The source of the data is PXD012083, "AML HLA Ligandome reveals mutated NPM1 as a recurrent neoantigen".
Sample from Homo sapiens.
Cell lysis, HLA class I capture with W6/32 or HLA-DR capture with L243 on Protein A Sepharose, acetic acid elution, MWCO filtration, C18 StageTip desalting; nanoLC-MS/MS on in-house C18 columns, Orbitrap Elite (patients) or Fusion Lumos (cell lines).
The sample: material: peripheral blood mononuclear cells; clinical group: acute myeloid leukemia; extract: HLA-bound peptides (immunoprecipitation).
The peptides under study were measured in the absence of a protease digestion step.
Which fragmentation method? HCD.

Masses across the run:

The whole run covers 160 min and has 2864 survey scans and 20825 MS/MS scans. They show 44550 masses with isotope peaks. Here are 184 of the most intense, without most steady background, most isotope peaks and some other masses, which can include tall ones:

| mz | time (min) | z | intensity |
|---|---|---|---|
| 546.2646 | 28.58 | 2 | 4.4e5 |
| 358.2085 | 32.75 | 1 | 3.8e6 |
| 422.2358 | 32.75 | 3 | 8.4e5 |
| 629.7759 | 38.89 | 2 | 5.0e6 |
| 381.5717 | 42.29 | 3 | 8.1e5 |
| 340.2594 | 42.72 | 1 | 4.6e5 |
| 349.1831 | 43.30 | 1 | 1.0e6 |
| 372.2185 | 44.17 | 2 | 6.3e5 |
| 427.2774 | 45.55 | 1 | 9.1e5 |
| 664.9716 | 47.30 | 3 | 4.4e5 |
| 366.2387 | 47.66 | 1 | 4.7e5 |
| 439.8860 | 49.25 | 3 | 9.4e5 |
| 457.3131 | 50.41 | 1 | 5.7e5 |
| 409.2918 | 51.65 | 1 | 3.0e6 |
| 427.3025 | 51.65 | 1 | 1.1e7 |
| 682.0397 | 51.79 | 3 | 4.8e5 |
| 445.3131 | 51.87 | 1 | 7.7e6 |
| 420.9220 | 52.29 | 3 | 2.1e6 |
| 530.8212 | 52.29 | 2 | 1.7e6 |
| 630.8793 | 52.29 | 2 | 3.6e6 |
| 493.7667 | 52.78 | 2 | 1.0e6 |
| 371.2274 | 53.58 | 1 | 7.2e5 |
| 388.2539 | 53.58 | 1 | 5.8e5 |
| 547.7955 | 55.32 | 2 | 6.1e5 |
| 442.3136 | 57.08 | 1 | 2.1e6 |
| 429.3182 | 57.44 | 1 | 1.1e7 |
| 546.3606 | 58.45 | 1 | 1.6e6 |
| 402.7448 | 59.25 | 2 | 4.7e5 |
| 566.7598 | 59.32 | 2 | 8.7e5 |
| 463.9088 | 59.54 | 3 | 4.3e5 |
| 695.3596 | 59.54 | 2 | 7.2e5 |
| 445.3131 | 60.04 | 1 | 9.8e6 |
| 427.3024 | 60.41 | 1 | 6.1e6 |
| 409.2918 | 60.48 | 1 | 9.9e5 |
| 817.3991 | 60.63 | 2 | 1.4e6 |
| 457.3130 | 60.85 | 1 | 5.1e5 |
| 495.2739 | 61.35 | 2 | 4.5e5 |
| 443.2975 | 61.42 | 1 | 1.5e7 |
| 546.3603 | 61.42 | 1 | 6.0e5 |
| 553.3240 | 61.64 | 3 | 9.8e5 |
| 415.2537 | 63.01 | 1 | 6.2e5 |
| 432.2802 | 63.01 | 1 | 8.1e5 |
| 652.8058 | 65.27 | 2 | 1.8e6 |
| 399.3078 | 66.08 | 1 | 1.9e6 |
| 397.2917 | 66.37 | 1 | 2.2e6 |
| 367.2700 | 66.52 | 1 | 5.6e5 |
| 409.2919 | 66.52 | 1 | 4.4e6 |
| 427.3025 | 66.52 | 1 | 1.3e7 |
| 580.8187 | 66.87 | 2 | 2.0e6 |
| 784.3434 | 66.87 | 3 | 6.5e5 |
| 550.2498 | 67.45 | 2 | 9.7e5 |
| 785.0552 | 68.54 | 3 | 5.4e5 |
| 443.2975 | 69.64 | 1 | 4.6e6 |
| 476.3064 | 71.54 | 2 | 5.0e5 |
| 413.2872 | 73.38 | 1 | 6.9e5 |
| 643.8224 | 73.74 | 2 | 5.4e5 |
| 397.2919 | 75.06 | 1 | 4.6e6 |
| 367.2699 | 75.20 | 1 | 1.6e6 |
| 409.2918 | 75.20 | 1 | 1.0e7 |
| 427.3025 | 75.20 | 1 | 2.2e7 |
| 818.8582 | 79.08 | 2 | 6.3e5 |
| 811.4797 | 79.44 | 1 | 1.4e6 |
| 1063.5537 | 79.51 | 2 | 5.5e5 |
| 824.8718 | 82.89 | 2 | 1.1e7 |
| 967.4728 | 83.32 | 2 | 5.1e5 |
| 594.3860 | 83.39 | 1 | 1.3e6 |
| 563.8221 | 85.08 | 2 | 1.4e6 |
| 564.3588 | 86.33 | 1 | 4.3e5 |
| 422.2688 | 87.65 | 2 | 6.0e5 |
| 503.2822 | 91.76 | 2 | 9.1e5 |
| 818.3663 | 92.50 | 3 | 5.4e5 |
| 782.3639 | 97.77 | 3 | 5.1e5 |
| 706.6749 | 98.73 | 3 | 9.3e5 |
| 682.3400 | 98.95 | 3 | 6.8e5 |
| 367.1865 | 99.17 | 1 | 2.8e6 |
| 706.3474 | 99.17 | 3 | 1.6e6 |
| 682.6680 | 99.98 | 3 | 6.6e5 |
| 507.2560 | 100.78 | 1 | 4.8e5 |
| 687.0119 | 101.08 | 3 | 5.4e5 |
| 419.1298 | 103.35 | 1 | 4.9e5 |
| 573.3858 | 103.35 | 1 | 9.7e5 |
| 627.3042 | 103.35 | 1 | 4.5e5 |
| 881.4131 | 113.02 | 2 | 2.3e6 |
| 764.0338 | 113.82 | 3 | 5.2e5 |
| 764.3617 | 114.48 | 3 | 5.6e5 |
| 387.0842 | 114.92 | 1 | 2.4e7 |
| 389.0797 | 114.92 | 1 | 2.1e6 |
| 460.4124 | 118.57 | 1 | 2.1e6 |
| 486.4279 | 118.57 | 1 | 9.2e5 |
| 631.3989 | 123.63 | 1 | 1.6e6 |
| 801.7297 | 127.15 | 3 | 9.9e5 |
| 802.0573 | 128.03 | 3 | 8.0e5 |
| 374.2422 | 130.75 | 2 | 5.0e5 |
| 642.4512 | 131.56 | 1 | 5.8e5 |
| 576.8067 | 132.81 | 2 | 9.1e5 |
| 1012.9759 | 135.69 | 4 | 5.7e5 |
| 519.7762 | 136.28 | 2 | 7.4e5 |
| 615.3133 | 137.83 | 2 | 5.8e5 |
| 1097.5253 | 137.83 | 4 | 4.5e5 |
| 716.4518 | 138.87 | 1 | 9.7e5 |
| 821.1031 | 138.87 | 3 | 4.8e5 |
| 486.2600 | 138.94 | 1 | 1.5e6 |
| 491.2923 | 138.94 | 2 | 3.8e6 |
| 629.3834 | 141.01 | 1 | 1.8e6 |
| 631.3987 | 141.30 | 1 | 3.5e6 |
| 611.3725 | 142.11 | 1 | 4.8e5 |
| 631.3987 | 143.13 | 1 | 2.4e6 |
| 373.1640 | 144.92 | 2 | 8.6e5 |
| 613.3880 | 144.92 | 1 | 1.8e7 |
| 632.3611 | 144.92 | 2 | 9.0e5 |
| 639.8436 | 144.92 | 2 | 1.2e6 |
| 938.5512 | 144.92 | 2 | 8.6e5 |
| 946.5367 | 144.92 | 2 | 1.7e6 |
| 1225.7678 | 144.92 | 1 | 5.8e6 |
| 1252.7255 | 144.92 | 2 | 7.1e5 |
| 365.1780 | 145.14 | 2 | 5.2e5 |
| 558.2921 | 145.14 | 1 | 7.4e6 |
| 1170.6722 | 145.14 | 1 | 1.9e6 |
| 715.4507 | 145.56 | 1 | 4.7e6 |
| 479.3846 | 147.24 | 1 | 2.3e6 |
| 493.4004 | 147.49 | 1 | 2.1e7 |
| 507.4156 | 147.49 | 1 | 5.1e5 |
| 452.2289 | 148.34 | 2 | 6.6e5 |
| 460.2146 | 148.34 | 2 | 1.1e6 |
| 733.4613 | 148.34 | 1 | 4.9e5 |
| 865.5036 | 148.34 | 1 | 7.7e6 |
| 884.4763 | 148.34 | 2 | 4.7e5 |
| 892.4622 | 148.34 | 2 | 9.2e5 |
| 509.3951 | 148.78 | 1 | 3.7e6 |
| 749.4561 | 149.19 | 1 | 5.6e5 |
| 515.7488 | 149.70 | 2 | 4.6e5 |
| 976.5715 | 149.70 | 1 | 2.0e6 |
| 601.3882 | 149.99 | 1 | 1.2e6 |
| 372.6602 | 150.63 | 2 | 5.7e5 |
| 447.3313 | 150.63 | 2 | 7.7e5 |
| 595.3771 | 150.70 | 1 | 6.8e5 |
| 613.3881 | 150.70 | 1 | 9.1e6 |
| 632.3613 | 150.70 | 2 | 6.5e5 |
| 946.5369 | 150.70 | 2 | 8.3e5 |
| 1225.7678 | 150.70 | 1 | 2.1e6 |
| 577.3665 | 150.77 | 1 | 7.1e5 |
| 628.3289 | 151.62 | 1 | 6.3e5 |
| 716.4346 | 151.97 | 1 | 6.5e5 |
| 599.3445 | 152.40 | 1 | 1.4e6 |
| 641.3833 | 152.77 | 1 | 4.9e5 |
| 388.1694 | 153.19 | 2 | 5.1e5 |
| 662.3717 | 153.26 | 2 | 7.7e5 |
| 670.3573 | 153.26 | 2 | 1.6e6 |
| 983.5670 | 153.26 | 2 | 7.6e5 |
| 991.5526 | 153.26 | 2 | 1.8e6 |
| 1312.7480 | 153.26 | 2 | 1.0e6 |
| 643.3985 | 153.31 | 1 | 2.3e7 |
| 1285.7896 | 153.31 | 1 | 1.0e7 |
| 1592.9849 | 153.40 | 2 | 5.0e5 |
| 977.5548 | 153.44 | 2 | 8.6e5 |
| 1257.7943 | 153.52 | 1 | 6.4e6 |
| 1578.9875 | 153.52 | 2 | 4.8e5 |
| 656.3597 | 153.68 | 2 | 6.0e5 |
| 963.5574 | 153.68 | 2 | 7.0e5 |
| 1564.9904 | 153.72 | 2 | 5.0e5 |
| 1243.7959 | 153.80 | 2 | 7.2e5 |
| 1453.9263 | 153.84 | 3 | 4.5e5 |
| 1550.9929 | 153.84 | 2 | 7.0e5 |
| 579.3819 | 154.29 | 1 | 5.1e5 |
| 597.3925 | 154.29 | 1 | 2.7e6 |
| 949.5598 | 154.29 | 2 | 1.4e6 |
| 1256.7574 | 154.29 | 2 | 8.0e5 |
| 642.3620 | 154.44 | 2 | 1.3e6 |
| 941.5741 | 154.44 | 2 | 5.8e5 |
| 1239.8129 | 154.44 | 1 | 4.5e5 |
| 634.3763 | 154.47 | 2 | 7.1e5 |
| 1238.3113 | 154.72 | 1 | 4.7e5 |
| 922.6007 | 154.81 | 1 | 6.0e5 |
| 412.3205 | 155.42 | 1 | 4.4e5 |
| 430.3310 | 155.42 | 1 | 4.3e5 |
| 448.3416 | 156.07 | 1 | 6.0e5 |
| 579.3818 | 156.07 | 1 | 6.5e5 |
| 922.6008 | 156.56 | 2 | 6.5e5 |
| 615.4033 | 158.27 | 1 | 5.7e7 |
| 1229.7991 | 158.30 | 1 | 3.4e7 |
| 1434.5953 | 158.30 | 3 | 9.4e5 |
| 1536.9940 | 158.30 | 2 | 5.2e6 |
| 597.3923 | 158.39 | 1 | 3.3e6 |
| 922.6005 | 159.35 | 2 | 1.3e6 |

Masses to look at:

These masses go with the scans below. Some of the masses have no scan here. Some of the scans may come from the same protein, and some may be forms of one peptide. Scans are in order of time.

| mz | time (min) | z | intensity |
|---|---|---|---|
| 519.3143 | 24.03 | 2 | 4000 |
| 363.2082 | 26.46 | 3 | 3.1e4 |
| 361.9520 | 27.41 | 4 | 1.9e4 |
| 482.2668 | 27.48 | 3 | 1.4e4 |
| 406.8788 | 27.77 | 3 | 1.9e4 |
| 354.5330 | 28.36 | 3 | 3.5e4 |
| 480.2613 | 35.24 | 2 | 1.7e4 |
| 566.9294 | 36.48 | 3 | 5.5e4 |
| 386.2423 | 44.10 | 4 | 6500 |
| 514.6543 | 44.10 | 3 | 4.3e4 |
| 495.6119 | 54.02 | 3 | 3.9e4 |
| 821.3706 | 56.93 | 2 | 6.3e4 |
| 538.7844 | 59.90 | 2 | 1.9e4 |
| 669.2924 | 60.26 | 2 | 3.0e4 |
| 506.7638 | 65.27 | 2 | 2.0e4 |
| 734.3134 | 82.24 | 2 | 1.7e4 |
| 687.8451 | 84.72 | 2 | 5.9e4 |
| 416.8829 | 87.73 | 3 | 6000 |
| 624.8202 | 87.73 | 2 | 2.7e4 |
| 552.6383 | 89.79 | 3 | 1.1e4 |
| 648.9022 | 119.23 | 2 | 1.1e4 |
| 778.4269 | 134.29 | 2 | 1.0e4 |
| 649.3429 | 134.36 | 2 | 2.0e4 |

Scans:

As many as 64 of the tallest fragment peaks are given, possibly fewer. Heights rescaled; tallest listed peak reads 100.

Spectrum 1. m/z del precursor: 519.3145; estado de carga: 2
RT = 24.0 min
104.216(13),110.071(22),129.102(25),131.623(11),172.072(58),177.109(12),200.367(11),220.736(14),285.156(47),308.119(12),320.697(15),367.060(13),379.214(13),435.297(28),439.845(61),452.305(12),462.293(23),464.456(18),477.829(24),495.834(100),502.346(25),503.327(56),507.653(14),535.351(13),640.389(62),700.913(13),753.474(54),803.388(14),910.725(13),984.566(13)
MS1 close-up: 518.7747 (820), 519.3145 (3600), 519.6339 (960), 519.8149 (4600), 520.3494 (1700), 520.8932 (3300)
Ranked matches:
1) NGLIHRKTV (0.95)
Assignments:
503.327 → y4
640.389 → y5
320.697 → y5++
753.474 → y6
462.293 → y8++
172.072 → b2
285.156 → b3
110.071 → imm H

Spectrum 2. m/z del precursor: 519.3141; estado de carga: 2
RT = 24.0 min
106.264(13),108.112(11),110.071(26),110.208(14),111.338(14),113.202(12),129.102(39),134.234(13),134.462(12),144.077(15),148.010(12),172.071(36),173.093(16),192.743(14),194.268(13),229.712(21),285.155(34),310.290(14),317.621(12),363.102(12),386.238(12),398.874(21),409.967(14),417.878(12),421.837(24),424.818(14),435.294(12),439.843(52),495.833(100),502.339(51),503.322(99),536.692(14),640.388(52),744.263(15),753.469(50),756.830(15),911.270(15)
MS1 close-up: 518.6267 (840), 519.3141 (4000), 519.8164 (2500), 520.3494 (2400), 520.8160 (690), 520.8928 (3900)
The same precursor as scan 1 and at about the same time. Shared peaks include that scan's b2, b3, y5 and y6.
Ranked matches:
1) NGLIHRKTV (0.90)
Assignments:
640.388 → y5
753.469 → y6
172.071 → b2
285.155 → b3
144.077 → a2
110.071 → imm H

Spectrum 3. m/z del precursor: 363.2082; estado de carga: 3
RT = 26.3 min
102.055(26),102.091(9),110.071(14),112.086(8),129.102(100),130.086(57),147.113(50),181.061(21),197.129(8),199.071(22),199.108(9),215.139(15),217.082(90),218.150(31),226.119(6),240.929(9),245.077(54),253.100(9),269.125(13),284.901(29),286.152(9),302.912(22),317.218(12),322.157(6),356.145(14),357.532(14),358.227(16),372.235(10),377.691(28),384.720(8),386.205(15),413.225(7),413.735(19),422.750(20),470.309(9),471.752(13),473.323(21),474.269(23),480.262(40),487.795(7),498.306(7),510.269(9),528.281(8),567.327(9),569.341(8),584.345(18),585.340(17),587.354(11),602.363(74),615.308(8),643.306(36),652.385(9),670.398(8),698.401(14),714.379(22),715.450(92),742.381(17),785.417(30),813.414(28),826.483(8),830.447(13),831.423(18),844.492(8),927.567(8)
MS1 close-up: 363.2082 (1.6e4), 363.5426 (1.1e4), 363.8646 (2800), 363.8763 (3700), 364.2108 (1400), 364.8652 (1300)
Ranked matches:
1) KDELERVAK (0.99)
Assignments:
147.113 → y1
218.150 → y2
317.218 → y3
473.323 → y4
602.363 → y5
715.450 → y6
358.227 → y6++
844.492 → y7
422.750 → y7++
480.262 → y8++
615.308 → b5
386.205 → b6++
129.102 → y1-H2O
130.086 → y1-NH3
584.345 → y5-H2O
585.340 → y5-NH3
826.483 → y7-H2O
471.752 → y8-NH3++
226.119 → b2-H2O
356.145 → b3-NH3
377.691 → b6-NH3++
357.532 → p-NH3+++
217.082 → int DE-CO
245.077 → int DE
286.152 → int ER
498.306 → int LERV
528.281 → int ELER
102.055 → imm E
112.086 → imm R-NH3

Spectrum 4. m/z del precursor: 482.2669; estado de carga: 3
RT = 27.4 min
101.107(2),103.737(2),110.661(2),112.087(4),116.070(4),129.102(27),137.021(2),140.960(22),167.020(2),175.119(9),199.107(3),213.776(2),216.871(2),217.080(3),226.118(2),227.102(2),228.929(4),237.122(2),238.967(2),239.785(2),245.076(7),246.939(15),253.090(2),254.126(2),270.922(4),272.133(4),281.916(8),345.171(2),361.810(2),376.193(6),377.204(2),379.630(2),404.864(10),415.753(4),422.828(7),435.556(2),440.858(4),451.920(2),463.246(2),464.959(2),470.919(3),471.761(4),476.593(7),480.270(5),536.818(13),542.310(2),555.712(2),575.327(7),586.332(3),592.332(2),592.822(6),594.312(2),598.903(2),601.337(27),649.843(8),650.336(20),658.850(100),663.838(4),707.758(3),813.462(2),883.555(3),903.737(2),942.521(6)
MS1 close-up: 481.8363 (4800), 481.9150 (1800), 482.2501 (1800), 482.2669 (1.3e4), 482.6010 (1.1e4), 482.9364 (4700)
Relative to scan 3, this peptide measures about 357.18 Da heavier. Moved by the same mass, divided by the ion's charge: that scan's y2 to 575.327 (y5 here), y6++ to 536.818 (y9++ here), y7++ to 601.337 (y10++ here), y8++ to 658.850 (y11++ here).
Ranked matches:
1) KDELERVAKSNR (0.99)
Assignments:
175.119 → y1
376.193 → y3
575.327 → y5
415.753 → y7++
480.270 → y8++
536.818 → y9++
601.337 → y10++
658.850 → y11++
272.133 → y2-NH3
942.521 → y8-NH3
471.761 → y8-NH3++
592.332 → y10-H2O++
592.822 → y10-NH3++
649.843 → y11-H2O++
650.336 → y11-NH3++
226.118 → b2-H2O
227.102 → b2-NH3
101.107 → a1
476.593 → p-NH3+++
217.080 → int DE-CO
245.076 → int DE
112.087 → imm R-NH3

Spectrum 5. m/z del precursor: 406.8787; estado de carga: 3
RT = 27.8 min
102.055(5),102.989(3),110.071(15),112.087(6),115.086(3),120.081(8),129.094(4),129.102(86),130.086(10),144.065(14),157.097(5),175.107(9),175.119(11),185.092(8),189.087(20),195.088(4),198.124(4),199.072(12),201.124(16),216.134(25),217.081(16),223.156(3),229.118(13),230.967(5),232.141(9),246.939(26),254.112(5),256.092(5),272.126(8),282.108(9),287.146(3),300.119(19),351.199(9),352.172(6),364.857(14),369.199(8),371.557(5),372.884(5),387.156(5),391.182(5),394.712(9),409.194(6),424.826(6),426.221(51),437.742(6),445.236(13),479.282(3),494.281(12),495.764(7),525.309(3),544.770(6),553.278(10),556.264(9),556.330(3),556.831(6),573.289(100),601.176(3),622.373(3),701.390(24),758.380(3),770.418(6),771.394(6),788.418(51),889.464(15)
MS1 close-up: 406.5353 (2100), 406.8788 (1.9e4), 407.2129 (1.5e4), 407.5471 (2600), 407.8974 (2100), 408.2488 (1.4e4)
Ranked matches:
1) IDTTSKFGHGR (0.99)
Assignments:
175.119 → y1
232.141 → y2
369.199 → y3
426.221 → y4
573.289 → y5
287.146 → y5++
701.390 → y6
351.199 → y6++
788.418 → y7
394.712 → y7++
889.464 → y8
445.236 → y8++
495.764 → y9++
553.278 → y10++
229.118 → b2
352.172 → y3-NH3
409.194 → y4-NH3
556.264 → y5-NH3
771.394 → y7-NH3
201.124 → a2
189.087 → int TS
195.088 → int GH
198.124 → int SK-H2O
199.072 → int DT-H2O
216.134 → int SK
217.081 → int DT
110.071 → imm H
112.087 → imm R-NH3
120.081 → imm F

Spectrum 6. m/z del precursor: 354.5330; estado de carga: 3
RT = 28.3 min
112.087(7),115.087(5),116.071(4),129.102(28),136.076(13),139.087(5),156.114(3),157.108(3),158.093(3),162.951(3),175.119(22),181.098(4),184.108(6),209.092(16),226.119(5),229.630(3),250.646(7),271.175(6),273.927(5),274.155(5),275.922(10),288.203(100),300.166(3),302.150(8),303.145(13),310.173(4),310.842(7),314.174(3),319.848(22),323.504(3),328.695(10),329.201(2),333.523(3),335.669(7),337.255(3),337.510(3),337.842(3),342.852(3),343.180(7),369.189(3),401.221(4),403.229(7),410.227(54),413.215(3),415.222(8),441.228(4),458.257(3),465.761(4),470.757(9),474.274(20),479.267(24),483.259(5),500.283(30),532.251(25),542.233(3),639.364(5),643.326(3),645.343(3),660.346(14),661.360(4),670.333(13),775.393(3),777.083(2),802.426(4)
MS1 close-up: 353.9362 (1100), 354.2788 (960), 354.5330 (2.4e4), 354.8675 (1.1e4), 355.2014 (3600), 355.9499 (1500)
Ranked matches:
1) NKYRPDLR (0.99)
Assignments:
175.119 → y1
288.203 → y2
403.229 → y3
500.283 → y4
250.646 → y4++
328.695 → y5++
410.227 → y6++
474.274 → y7++
157.108 → y1-H2O
158.093 → y1-NH3
271.175 → y2-NH3
483.259 → y4-NH3
639.364 → y5-NH3
802.426 → y6-NH3
401.221 → y6-H2O++
465.761 → y7-NH3++
226.119 → b2-NH3
369.189 → int RPD
532.251 → int YRPD
112.087 → imm R-NH3
136.076 → imm Y

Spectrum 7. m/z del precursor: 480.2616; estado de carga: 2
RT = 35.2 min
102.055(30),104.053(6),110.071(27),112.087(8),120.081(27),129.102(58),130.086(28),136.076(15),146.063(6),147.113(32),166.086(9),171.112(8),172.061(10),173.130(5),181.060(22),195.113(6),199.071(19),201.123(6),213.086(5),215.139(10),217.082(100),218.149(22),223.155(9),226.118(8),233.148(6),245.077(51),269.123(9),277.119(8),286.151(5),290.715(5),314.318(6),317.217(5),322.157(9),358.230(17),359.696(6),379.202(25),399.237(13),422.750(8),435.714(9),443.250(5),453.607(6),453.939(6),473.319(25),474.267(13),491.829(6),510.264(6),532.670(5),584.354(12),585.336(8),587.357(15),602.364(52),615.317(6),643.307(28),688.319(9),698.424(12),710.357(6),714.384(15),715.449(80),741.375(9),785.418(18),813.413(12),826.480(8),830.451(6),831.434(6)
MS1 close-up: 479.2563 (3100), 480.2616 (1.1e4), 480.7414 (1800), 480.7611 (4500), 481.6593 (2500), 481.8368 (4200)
Compared with scan 3, this peptide measures about 128.09 Da lighter. The peaks in common include scan 3's y1, y2, y3, y4, y5, y6, y6++ and y7++. Shifted by that mass, divided by the ion's charge: scan 3's b6++ to 322.157 (b5++ here).
Ranked matches:
1) DELERVAK (0.99)
Assignments:
147.113 → y1
218.149 → y2
317.217 → y3
473.319 → y4
602.364 → y5
715.449 → y6
358.230 → y6++
422.750 → y7++
245.077 → b2
643.307 → b5
322.157 → b5++
813.413 → b7
129.102 → y1-H2O
130.086 → y1-NH3
201.123 → y2-NH3
584.354 → y5-H2O
585.336 → y5-NH3
698.424 → y6-NH3
826.480 → y7-H2O
217.082 → a2
785.418 → a7
171.112 → int VA
286.151 → int ER
399.237 → int LER
102.055 → imm E
112.087 → imm R-NH3

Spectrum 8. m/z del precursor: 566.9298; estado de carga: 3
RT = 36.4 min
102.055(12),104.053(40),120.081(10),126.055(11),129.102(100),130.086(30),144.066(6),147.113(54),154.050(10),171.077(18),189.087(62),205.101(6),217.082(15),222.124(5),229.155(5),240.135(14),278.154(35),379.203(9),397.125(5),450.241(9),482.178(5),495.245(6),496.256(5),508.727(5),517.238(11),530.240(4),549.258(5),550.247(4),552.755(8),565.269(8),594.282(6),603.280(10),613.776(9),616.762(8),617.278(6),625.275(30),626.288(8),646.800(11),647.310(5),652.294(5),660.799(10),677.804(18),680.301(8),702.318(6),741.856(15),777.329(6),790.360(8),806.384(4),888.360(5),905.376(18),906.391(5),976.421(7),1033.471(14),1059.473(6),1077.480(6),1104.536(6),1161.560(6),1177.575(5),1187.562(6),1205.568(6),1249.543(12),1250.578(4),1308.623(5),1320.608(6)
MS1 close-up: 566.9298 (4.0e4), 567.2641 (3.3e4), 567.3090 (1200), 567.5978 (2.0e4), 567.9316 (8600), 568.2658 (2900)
Ranked matches:
1) SEKQERNFDDATMK (0.99)
Assignments:
147.113 → y1
278.154 → y2
379.203 → y3
450.241 → y4
565.269 → y5
680.301 → y6
549.258 → y9++
613.776 → y10++
677.804 → y11++
741.856 → y12++
806.384 → y13++
217.082 → b2
1249.543 → b10
625.275 → b10++
660.799 → b11++
129.102 → y1-H2O
130.086 → y1-NH3
616.762 → b10-NH3++
652.294 → b11-NH3++
702.318 → b12-H2O++
189.087 → a2
102.055 → imm E
104.053 → imm M
120.081 → imm F

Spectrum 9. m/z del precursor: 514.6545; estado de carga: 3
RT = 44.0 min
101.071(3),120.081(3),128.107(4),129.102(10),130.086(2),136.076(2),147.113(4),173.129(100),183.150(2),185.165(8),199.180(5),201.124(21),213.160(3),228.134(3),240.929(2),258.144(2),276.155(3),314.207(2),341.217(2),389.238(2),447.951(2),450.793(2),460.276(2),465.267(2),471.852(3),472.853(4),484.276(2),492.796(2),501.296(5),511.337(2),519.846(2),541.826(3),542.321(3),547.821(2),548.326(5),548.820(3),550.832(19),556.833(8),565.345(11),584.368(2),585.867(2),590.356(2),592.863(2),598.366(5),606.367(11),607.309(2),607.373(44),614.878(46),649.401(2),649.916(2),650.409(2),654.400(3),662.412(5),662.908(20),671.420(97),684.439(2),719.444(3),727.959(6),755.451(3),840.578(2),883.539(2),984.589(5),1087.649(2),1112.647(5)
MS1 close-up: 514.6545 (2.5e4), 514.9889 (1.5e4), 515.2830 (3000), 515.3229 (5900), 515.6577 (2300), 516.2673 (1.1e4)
Ranked matches:
1) SLLVQTKRRALEK (0.99)
Assignments:
147.113 → y1
276.155 → y2
389.238 → y3
460.276 → y4
450.793 → y7++
565.345 → y9++
614.878 → y10++
671.420 → y11++
447.951 → y11+++
727.959 → y12++
201.124 → b2
314.207 → b3
129.102 → y1-H2O
130.086 → y1-NH3
258.144 → y2-H2O
598.366 → y5-H2O
755.451 → y6-NH3
883.539 → y7-NH3
984.589 → y8-NH3
492.796 → y8-NH3++
1112.647 → y9-NH3
556.833 → y9-NH3++
606.367 → y10-NH3++
662.412 → y11-H2O++
662.908 → y11-NH3++
719.444 → y12-NH3++
173.129 → a2
185.165 → int LV-CO
213.160 → int LV
228.134 → int VQ
341.217 → int LVQ
101.071 → imm Q

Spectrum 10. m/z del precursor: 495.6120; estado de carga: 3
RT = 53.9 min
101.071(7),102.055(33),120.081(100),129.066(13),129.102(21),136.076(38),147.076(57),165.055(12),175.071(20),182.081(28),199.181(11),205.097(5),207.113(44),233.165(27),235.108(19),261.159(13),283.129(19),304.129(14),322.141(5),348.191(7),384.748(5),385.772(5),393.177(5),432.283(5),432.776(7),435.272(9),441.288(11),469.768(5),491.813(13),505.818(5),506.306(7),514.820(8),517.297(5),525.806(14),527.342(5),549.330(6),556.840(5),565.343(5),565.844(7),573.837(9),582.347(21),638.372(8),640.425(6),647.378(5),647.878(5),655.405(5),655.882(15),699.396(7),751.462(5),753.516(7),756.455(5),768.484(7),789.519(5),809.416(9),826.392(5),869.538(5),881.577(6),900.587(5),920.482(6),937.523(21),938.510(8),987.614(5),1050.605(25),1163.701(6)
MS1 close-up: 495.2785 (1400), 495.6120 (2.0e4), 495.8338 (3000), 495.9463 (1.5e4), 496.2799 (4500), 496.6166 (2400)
Ranked matches:
1) SSFLIKRNKQTY (0.99)
Assignments:
182.081 → y1
283.129 → y2
937.523 → y7
1050.605 → y8
525.806 → y8++
582.347 → y9++
655.882 → y10++
699.396 → y11++
175.071 → b2
322.141 → b3
393.177 → y3-H2O
517.297 → y8-NH3++
573.837 → y9-NH3++
304.129 → b3-H2O
147.076 → a2
207.113 → int SF-CO
233.165 → int FL-CO
235.108 → int SF
261.159 → int FL
348.191 → int SFL
527.342 → int KRNK
101.071 → imm Q
120.081 → imm F
136.076 → imm Y

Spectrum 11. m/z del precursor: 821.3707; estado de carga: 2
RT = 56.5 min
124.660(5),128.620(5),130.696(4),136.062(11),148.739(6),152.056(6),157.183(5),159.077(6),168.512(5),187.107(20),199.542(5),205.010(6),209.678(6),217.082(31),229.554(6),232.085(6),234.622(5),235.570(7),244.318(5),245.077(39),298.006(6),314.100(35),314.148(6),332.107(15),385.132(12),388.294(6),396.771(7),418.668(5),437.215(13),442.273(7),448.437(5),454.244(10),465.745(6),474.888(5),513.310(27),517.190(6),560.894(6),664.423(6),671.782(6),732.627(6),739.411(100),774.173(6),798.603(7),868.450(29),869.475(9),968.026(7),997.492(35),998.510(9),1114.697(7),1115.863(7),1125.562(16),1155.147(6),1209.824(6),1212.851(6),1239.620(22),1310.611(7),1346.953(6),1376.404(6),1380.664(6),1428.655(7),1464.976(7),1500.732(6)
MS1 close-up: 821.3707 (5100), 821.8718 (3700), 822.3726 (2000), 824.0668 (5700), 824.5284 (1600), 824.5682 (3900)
Ranked matches:
1) DESANQEEPEARVPA (0.99)
Assignments:
187.107 → y2
442.273 → y4
513.310 → y5
739.411 → y7
868.450 → y8
997.492 → y9
1125.562 → y10
1239.620 → y11
1310.611 → y12
245.077 → b2
332.107 → b3
517.190 → b5
1380.664 → y13-NH3
314.100 → b3-H2O
385.132 → b4-H2O
217.082 → a2
159.077 → int SA

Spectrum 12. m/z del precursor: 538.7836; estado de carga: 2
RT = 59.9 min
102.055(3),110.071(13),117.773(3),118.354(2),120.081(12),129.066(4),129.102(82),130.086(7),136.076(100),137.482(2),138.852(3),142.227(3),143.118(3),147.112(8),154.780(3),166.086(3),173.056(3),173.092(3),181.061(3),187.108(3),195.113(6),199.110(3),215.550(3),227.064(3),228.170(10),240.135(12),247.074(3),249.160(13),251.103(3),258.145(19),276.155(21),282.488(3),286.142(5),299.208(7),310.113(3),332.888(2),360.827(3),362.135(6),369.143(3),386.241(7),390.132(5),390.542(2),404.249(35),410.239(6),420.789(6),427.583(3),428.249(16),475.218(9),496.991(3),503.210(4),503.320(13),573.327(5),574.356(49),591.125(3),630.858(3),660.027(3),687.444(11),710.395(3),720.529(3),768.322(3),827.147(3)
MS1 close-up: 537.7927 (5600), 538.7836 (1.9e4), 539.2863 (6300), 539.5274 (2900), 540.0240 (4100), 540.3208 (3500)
Ranked matches:
1) [Gln->pyro-Glu]-QDYIAVKEK (0.99)
Assignments:
147.112 → y1
276.155 → y2
404.249 → y3
503.320 → y4
574.356 → y5
687.444 → y6
227.064 → b2
390.132 → b3
503.210 → b4
129.102 → y1-H2O
130.086 → y1-NH3
258.145 → y2-H2O
386.241 → y3-H2O
362.135 → a3
475.218 → a4
228.170 → int VK
299.208 → int AVK
428.249 → int AVKE
102.055 → imm E
136.076 → imm Y

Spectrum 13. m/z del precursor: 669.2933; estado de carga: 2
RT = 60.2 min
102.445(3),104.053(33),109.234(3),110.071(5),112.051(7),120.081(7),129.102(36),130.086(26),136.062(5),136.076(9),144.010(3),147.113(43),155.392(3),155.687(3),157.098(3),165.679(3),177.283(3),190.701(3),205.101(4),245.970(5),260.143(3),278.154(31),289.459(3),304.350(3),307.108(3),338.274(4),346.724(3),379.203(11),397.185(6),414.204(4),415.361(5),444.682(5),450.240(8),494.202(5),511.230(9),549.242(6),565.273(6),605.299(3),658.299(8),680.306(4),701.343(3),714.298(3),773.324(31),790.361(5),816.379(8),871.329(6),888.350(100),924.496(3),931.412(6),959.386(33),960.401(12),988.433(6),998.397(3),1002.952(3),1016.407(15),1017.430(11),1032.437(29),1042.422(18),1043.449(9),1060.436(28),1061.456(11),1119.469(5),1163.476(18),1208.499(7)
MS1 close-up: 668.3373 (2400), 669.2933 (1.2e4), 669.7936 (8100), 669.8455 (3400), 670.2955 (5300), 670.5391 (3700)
Against scan 8, the neutral mass is about 361.20 Da lighter. Shared peaks include scan 8's y1, y2, y3, y4 and y5. Shifted by that mass, divided by the ion's charge: that scan's b10 to 888.350 (b7 here), b10++ to 444.682 (b7++ here).
Ranked matches:
1) [Gln->pyro-Glu]-QERNFDDATMK (0.99)
Assignments:
147.113 → y1
278.154 → y2
379.203 → y3
450.240 → y4
565.273 → y5
397.185 → b3
511.230 → b4
658.299 → b5
773.324 → b6
888.350 → b7
444.682 → b7++
959.386 → b8
1060.436 → b9
129.102 → y1-H2O
130.086 → y1-NH3
260.143 → y2-H2O
494.202 → b4-NH3
871.329 → b7-NH3
1042.422 → b9-H2O
1032.437 → a9
104.053 → imm M
120.081 → imm F

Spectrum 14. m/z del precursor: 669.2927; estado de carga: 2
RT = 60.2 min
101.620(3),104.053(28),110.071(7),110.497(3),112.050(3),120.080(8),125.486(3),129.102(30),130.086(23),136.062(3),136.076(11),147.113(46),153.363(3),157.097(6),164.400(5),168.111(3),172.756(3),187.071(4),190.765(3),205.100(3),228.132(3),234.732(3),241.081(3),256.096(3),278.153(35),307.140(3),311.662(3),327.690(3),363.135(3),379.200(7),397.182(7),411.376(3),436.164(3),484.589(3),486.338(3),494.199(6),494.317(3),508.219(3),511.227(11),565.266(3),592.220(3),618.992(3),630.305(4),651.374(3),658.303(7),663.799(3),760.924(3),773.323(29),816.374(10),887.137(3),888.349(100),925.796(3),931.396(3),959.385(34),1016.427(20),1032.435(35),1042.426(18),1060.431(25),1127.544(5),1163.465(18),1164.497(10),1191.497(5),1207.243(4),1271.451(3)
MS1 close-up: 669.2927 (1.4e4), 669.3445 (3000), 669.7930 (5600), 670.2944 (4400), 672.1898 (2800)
The same precursor as scan 13 and at about the same time. Recurring here: scan 13's b6, b7, b8, b9, y1, y2, y3 and y5.
Ranked matches:
1) [Gln->pyro-Glu]-QERNFDDATMK (0.99)
Assignments:
147.113 → y1
278.153 → y2
379.200 → y3
565.266 → y5
241.081 → b2
397.182 → b3
511.227 → b4
658.303 → b5
773.323 → b6
888.349 → b7
959.385 → b8
1060.431 → b9
129.102 → y1-H2O
130.086 → y1-NH3
494.199 → b4-NH3
436.164 → b7-NH3++
1042.426 → b9-H2O
931.396 → a8
1032.435 → a9
187.071 → int DA
104.053 → imm M
120.080 → imm F

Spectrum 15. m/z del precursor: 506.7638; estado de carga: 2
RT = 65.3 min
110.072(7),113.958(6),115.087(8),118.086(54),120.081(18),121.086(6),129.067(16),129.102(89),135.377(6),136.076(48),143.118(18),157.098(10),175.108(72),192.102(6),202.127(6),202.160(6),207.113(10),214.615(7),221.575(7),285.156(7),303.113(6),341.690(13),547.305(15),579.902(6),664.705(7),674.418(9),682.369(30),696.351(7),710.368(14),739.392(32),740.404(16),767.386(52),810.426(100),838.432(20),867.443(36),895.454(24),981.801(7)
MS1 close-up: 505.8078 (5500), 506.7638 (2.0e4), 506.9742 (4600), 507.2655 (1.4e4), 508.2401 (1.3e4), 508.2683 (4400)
Ranked matches: none found

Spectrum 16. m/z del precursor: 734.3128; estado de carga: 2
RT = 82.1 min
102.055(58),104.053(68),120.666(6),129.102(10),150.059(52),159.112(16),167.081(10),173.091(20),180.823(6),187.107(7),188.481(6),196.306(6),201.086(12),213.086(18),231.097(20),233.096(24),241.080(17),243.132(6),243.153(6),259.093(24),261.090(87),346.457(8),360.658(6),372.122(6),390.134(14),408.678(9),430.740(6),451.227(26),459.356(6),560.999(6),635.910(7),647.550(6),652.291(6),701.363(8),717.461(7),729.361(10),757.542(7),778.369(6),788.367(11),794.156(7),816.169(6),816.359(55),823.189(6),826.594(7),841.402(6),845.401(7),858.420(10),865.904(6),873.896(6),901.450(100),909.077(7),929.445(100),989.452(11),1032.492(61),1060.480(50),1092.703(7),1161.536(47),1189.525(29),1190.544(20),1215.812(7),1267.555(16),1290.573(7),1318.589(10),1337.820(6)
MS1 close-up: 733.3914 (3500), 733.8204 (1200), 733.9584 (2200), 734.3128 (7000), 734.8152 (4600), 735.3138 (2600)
Ranked matches:
1) AESGRSGGGGLMEEM (0.90)
Assignments:
150.059 → y1
1267.555 → y13
201.086 → b2
816.359 → b10
408.678 → b10++
929.445 → b11
1060.480 → b12
1189.525 → b13
1318.589 → b14
261.090 → y2-H2O
390.134 → y3-H2O
173.091 → a2
788.367 → a10
901.450 → a11
1032.492 → a12
1161.536 → a13
1290.573 → a14
231.097 → int EE-CO
241.080 → int EE-H2O
259.093 → int EE
102.055 → imm E
104.053 → imm M

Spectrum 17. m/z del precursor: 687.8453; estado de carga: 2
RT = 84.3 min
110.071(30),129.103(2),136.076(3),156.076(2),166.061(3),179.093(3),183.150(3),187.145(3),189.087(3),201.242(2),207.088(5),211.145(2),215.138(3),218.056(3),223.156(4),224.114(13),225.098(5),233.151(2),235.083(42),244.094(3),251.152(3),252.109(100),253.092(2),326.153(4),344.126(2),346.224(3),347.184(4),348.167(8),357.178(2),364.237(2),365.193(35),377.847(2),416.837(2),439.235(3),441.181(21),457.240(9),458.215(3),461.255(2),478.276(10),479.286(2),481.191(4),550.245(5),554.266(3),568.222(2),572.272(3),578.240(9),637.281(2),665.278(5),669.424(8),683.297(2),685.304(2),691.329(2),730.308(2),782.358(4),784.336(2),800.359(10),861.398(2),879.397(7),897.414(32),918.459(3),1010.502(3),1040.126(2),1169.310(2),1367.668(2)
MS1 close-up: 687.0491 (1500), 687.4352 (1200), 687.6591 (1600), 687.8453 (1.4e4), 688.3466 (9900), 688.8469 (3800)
Ranked matches:
1) NHILPPMDHSTI (0.99)
Assignments:
233.151 → y2
457.240 → y4
572.272 → y5
800.359 → y7
897.414 → y8
1010.502 → y9
252.109 → b2
365.193 → b3
478.276 → b4
918.459 → b8
215.138 → y2-H2O
439.235 → y4-H2O
554.266 → y5-H2O
685.304 → y6-H2O
782.358 → y7-H2O
879.397 → y8-H2O
235.083 → b2-NH3
347.184 → b3-H2O
348.167 → b3-NH3
461.255 → b4-NH3
224.114 → a2
183.150 → int LP-CO
189.087 → int ST
207.088 → int HS-H2O
211.145 → int LP
223.156 → int HI-CO
225.098 → int HS
251.152 → int HI
253.092 → int DH
326.153 → int PPM
344.126 → int PMD
364.237 → int HIL
441.181 → int PPMD
481.191 → int PMDH
568.222 → int PMDHS
578.240 → int PPMDH
110.071 → imm H

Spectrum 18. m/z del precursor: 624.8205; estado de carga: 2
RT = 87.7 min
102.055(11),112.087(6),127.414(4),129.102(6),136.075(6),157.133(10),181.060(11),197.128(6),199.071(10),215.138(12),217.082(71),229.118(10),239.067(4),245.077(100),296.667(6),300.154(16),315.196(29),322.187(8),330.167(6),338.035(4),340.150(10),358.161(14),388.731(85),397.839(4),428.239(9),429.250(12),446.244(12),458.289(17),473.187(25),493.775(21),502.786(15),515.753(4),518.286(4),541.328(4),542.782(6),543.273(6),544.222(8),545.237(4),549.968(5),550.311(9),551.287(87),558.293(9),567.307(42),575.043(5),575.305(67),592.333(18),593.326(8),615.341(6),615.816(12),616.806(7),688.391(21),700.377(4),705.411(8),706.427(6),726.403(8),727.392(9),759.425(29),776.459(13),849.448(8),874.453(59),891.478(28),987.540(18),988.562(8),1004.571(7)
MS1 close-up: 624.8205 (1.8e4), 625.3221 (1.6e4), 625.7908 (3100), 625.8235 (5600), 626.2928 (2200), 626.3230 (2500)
Ranked matches:
1) DEIDAIGGRRF (0.99)
Assignments:
322.187 → y2
592.333 → y5
296.667 → y5++
705.411 → y6
776.459 → y7
388.731 → y7++
891.478 → y8
446.244 → y8++
1004.571 → y9
502.786 → y9++
567.307 → y10++
245.077 → b2
358.161 → b3
473.187 → b4
544.222 → b5
518.286 → y4-NH3
575.305 → y5-NH3
688.391 → y6-NH3
759.425 → y7-NH3
874.453 → y8-NH3
987.540 → y9-NH3
493.775 → y9-H2O++
558.293 → y10-H2O++
340.150 → b3-H2O
217.082 → a2
330.167 → a3
615.816 → p-H2O++
229.118 → int ID
300.154 → int IDA
102.055 → imm E
112.087 → imm R-NH3

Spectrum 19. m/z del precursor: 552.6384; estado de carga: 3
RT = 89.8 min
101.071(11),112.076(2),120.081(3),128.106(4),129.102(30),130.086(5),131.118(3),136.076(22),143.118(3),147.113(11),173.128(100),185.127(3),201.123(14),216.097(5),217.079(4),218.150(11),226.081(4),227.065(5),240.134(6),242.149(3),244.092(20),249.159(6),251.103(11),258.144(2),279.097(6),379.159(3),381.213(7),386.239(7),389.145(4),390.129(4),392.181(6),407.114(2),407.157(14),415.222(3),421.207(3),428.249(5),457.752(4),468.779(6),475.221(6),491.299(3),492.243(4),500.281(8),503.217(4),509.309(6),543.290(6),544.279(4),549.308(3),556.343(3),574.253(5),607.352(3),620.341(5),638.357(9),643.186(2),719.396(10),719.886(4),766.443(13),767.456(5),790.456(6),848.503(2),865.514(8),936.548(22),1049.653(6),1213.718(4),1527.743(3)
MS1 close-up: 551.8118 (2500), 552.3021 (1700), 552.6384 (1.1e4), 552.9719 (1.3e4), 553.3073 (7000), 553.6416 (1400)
Ranked matches:
1) SLQDYIAVKEKYAK (0.99)
Assignments:
147.113 → y1
218.150 → y2
381.213 → y3
509.309 → y4
638.357 → y5
766.443 → y6
865.514 → y7
936.548 → y8
468.779 → y8++
201.123 → b2
719.886 → b12++
129.102 → y1-H2O
130.086 → y1-NH3
491.299 → y4-H2O
620.341 → y5-H2O
719.396 → y12-H2O++
173.128 → a2
185.127 → int IA
216.097 → int QD-CO
240.134 → int KE-H2O
242.149 → int LQ
244.092 → int QD
251.103 → int DY-CO
258.144 → int KE
279.097 → int DY
386.239 → int KEK
392.181 → int DYI
407.157 → int QDY
421.207 → int EKY
428.249 → int AVKE
492.243 → int EKYA
101.071 → imm Q
136.076 → imm Y

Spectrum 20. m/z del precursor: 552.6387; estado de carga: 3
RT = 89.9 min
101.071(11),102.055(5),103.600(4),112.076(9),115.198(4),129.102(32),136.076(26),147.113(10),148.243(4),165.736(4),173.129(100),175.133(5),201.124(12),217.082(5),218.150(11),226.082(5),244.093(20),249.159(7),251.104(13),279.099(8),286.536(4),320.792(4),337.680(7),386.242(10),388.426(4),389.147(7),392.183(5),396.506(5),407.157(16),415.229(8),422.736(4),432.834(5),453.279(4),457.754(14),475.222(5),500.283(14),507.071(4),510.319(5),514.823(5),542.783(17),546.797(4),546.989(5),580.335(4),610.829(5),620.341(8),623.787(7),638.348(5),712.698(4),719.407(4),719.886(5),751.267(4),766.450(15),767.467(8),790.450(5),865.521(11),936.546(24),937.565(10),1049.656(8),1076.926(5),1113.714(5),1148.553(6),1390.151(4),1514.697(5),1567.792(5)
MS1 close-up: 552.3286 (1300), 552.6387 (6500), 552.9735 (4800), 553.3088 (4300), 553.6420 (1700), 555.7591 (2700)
The same precursor as scan 19 and at about the same time. The peaks in common include that scan's b2, b12++, y1, y2, y5, y6, y7 and y8.
Ranked matches:
1) SLQDYIAVKEKYAK (0.99)
Assignments:
147.113 → y1
218.150 → y2
638.348 → y5
766.450 → y6
865.521 → y7
936.546 → y8
201.124 → b2
719.886 → b12++
129.102 → y1-H2O
620.341 → y5-H2O
173.129 → a2
386.242 → int KEK
392.183 → int DYI
407.157 → int QDY
101.071 → imm Q
102.055 → imm E
136.076 → imm Y

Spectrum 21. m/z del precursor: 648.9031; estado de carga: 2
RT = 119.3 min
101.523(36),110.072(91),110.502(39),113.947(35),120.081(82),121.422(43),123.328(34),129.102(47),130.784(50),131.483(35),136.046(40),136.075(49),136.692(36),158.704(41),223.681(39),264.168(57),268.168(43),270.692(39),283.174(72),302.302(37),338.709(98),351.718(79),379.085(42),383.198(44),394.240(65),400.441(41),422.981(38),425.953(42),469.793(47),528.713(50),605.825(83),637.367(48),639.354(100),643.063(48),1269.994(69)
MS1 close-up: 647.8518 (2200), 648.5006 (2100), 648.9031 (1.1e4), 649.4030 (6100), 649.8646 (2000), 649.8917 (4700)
Ranked matches: unidentified

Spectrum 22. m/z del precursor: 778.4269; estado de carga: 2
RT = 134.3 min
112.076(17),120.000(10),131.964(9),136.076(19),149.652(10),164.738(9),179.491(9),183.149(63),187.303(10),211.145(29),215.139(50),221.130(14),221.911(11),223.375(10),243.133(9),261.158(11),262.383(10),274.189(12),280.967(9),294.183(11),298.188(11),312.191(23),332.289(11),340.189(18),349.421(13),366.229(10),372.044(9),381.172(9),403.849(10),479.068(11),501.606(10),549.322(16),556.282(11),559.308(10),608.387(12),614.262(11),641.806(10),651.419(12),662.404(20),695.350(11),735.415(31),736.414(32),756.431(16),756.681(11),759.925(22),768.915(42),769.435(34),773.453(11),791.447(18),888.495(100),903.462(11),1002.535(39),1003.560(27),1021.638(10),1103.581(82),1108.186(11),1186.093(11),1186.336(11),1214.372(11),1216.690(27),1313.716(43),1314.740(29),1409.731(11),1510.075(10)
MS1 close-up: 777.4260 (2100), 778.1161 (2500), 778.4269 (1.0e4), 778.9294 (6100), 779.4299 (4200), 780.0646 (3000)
Ranked matches:
1) ELPLTNPELFQRV (0.99)
Assignments:
274.189 → y2
549.322 → y4
662.404 → y5
791.447 → y6
888.495 → y7
1002.535 → y8
1103.581 → y9
1216.690 → y10
1313.716 → y11
243.133 → b2
340.189 → b3
215.139 → a2
312.191 → a3
769.435 → p-H2O++

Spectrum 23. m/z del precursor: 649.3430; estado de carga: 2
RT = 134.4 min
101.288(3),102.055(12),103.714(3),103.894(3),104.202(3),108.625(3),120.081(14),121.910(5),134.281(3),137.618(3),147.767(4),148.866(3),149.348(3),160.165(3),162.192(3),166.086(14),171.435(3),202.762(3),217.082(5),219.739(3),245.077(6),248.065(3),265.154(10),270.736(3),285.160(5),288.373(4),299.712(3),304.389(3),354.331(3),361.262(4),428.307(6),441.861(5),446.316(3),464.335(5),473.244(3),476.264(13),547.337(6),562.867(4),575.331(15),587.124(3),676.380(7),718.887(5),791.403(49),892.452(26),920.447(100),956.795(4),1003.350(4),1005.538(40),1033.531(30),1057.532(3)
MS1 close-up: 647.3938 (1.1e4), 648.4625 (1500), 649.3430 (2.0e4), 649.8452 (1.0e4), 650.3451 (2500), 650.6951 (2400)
Ranked matches:
1) RTFAVTDELVF (0.99)
Assignments:
166.086 → y1
265.154 → y2
476.264 → b4
575.331 → b5
676.380 → b6
791.403 → b7
920.447 → b8
1033.531 → b9
547.337 → a5
892.452 → a8
1005.538 → a9
217.082 → int TD
245.077 → int DE
102.055 → imm E
120.081 → imm F

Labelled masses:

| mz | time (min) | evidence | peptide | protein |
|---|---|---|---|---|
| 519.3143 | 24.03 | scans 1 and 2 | NGLIHRKTV | RPL28 |
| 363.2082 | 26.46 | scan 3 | KDELERVAK | RPS5 |
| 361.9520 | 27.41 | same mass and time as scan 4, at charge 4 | KDELERVAKSNR | RPS5 |
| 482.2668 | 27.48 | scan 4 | KDELERVAKSNR | RPS5 |
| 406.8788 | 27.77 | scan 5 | IDTTSKFGHGR | RPL3 (or a close relative) |
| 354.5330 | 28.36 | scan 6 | NKYRPDLR | RPL28 |
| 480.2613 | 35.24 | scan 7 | DELERVAK | RPS5 |
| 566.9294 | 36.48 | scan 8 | SEKQERNFDDATMK | CNN2 |
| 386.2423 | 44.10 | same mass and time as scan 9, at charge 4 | SLLVQTKRRALEK | RPL3 |
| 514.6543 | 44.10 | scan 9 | SLLVQTKRRALEK | RPL3 |
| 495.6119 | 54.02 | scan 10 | SSFLIKRNKQTY | RPL28 |
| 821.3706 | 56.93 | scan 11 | DESANQEEPEARVPA | VASP |
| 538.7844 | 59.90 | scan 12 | [Gln->pyro-Glu]-QDYIAVKEK | RPS5 |
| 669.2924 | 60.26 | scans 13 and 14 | [Gln->pyro-Glu]-QERNFDDATMK | CNN2 |
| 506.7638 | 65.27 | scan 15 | unknown | - |
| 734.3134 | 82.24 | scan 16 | AESGRSGGGGLMEEM | VASP |
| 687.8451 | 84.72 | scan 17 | NHILPPMDHSTI | CNN2 |
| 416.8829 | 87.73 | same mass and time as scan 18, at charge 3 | DEIDAIGGRRF | PSMC6 |
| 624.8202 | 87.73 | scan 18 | DEIDAIGGRRF | PSMC6 |
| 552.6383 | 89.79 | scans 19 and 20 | SLQDYIAVKEKYAK | RPS5 |
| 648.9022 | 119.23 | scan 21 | unknown | - |
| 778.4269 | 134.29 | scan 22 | ELPLTNPELFQRV | PSMC6 |
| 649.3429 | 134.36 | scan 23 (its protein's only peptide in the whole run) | RTFAVTDELVF | CCDC22 (rests on one peptide) |

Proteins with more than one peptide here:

- Scans 1, 2, 6 and 10: 3 peptides of Large ribosomal subunit protein eL28 (RPL28, P46779). These scans cover residues 14-25, 41-49 and 100-107 of its 137 residues.
- Scans 3, 4, 7, 12, 19 and 20: 5 peptides of Small ribosomal subunit protein uS7 (RPS5, P46782). These scans cover residues 34-47 and 193-204 of its 204 residues.
- Scans 5 and 9: 2 peptides of Large ribosomal subunit protein uL3 (RPL3, P39023). These scans cover residues 350-362 and 368-378 of its 403 residues. 1 of the peptides could also come from a close relative.
- Scans 8, 13, 14 and 17: 3 peptides of Calponin-2 (CNN2, Q99439). These scans cover residues 147-160 and 195-206 of its 309 residues.
- Scans 11 and 16: 2 peptides of Vasodilator-stimulated phosphoprotein (VASP, P50552). These scans cover residues 253-267 and 287-301 of its 380 residues.
- Scans 18 and 22: 2 peptides of 26S proteasome regulatory subunit 10B (PSMC6, P62333). These scans cover residues 150-162 and 233-243 of its 389 residues.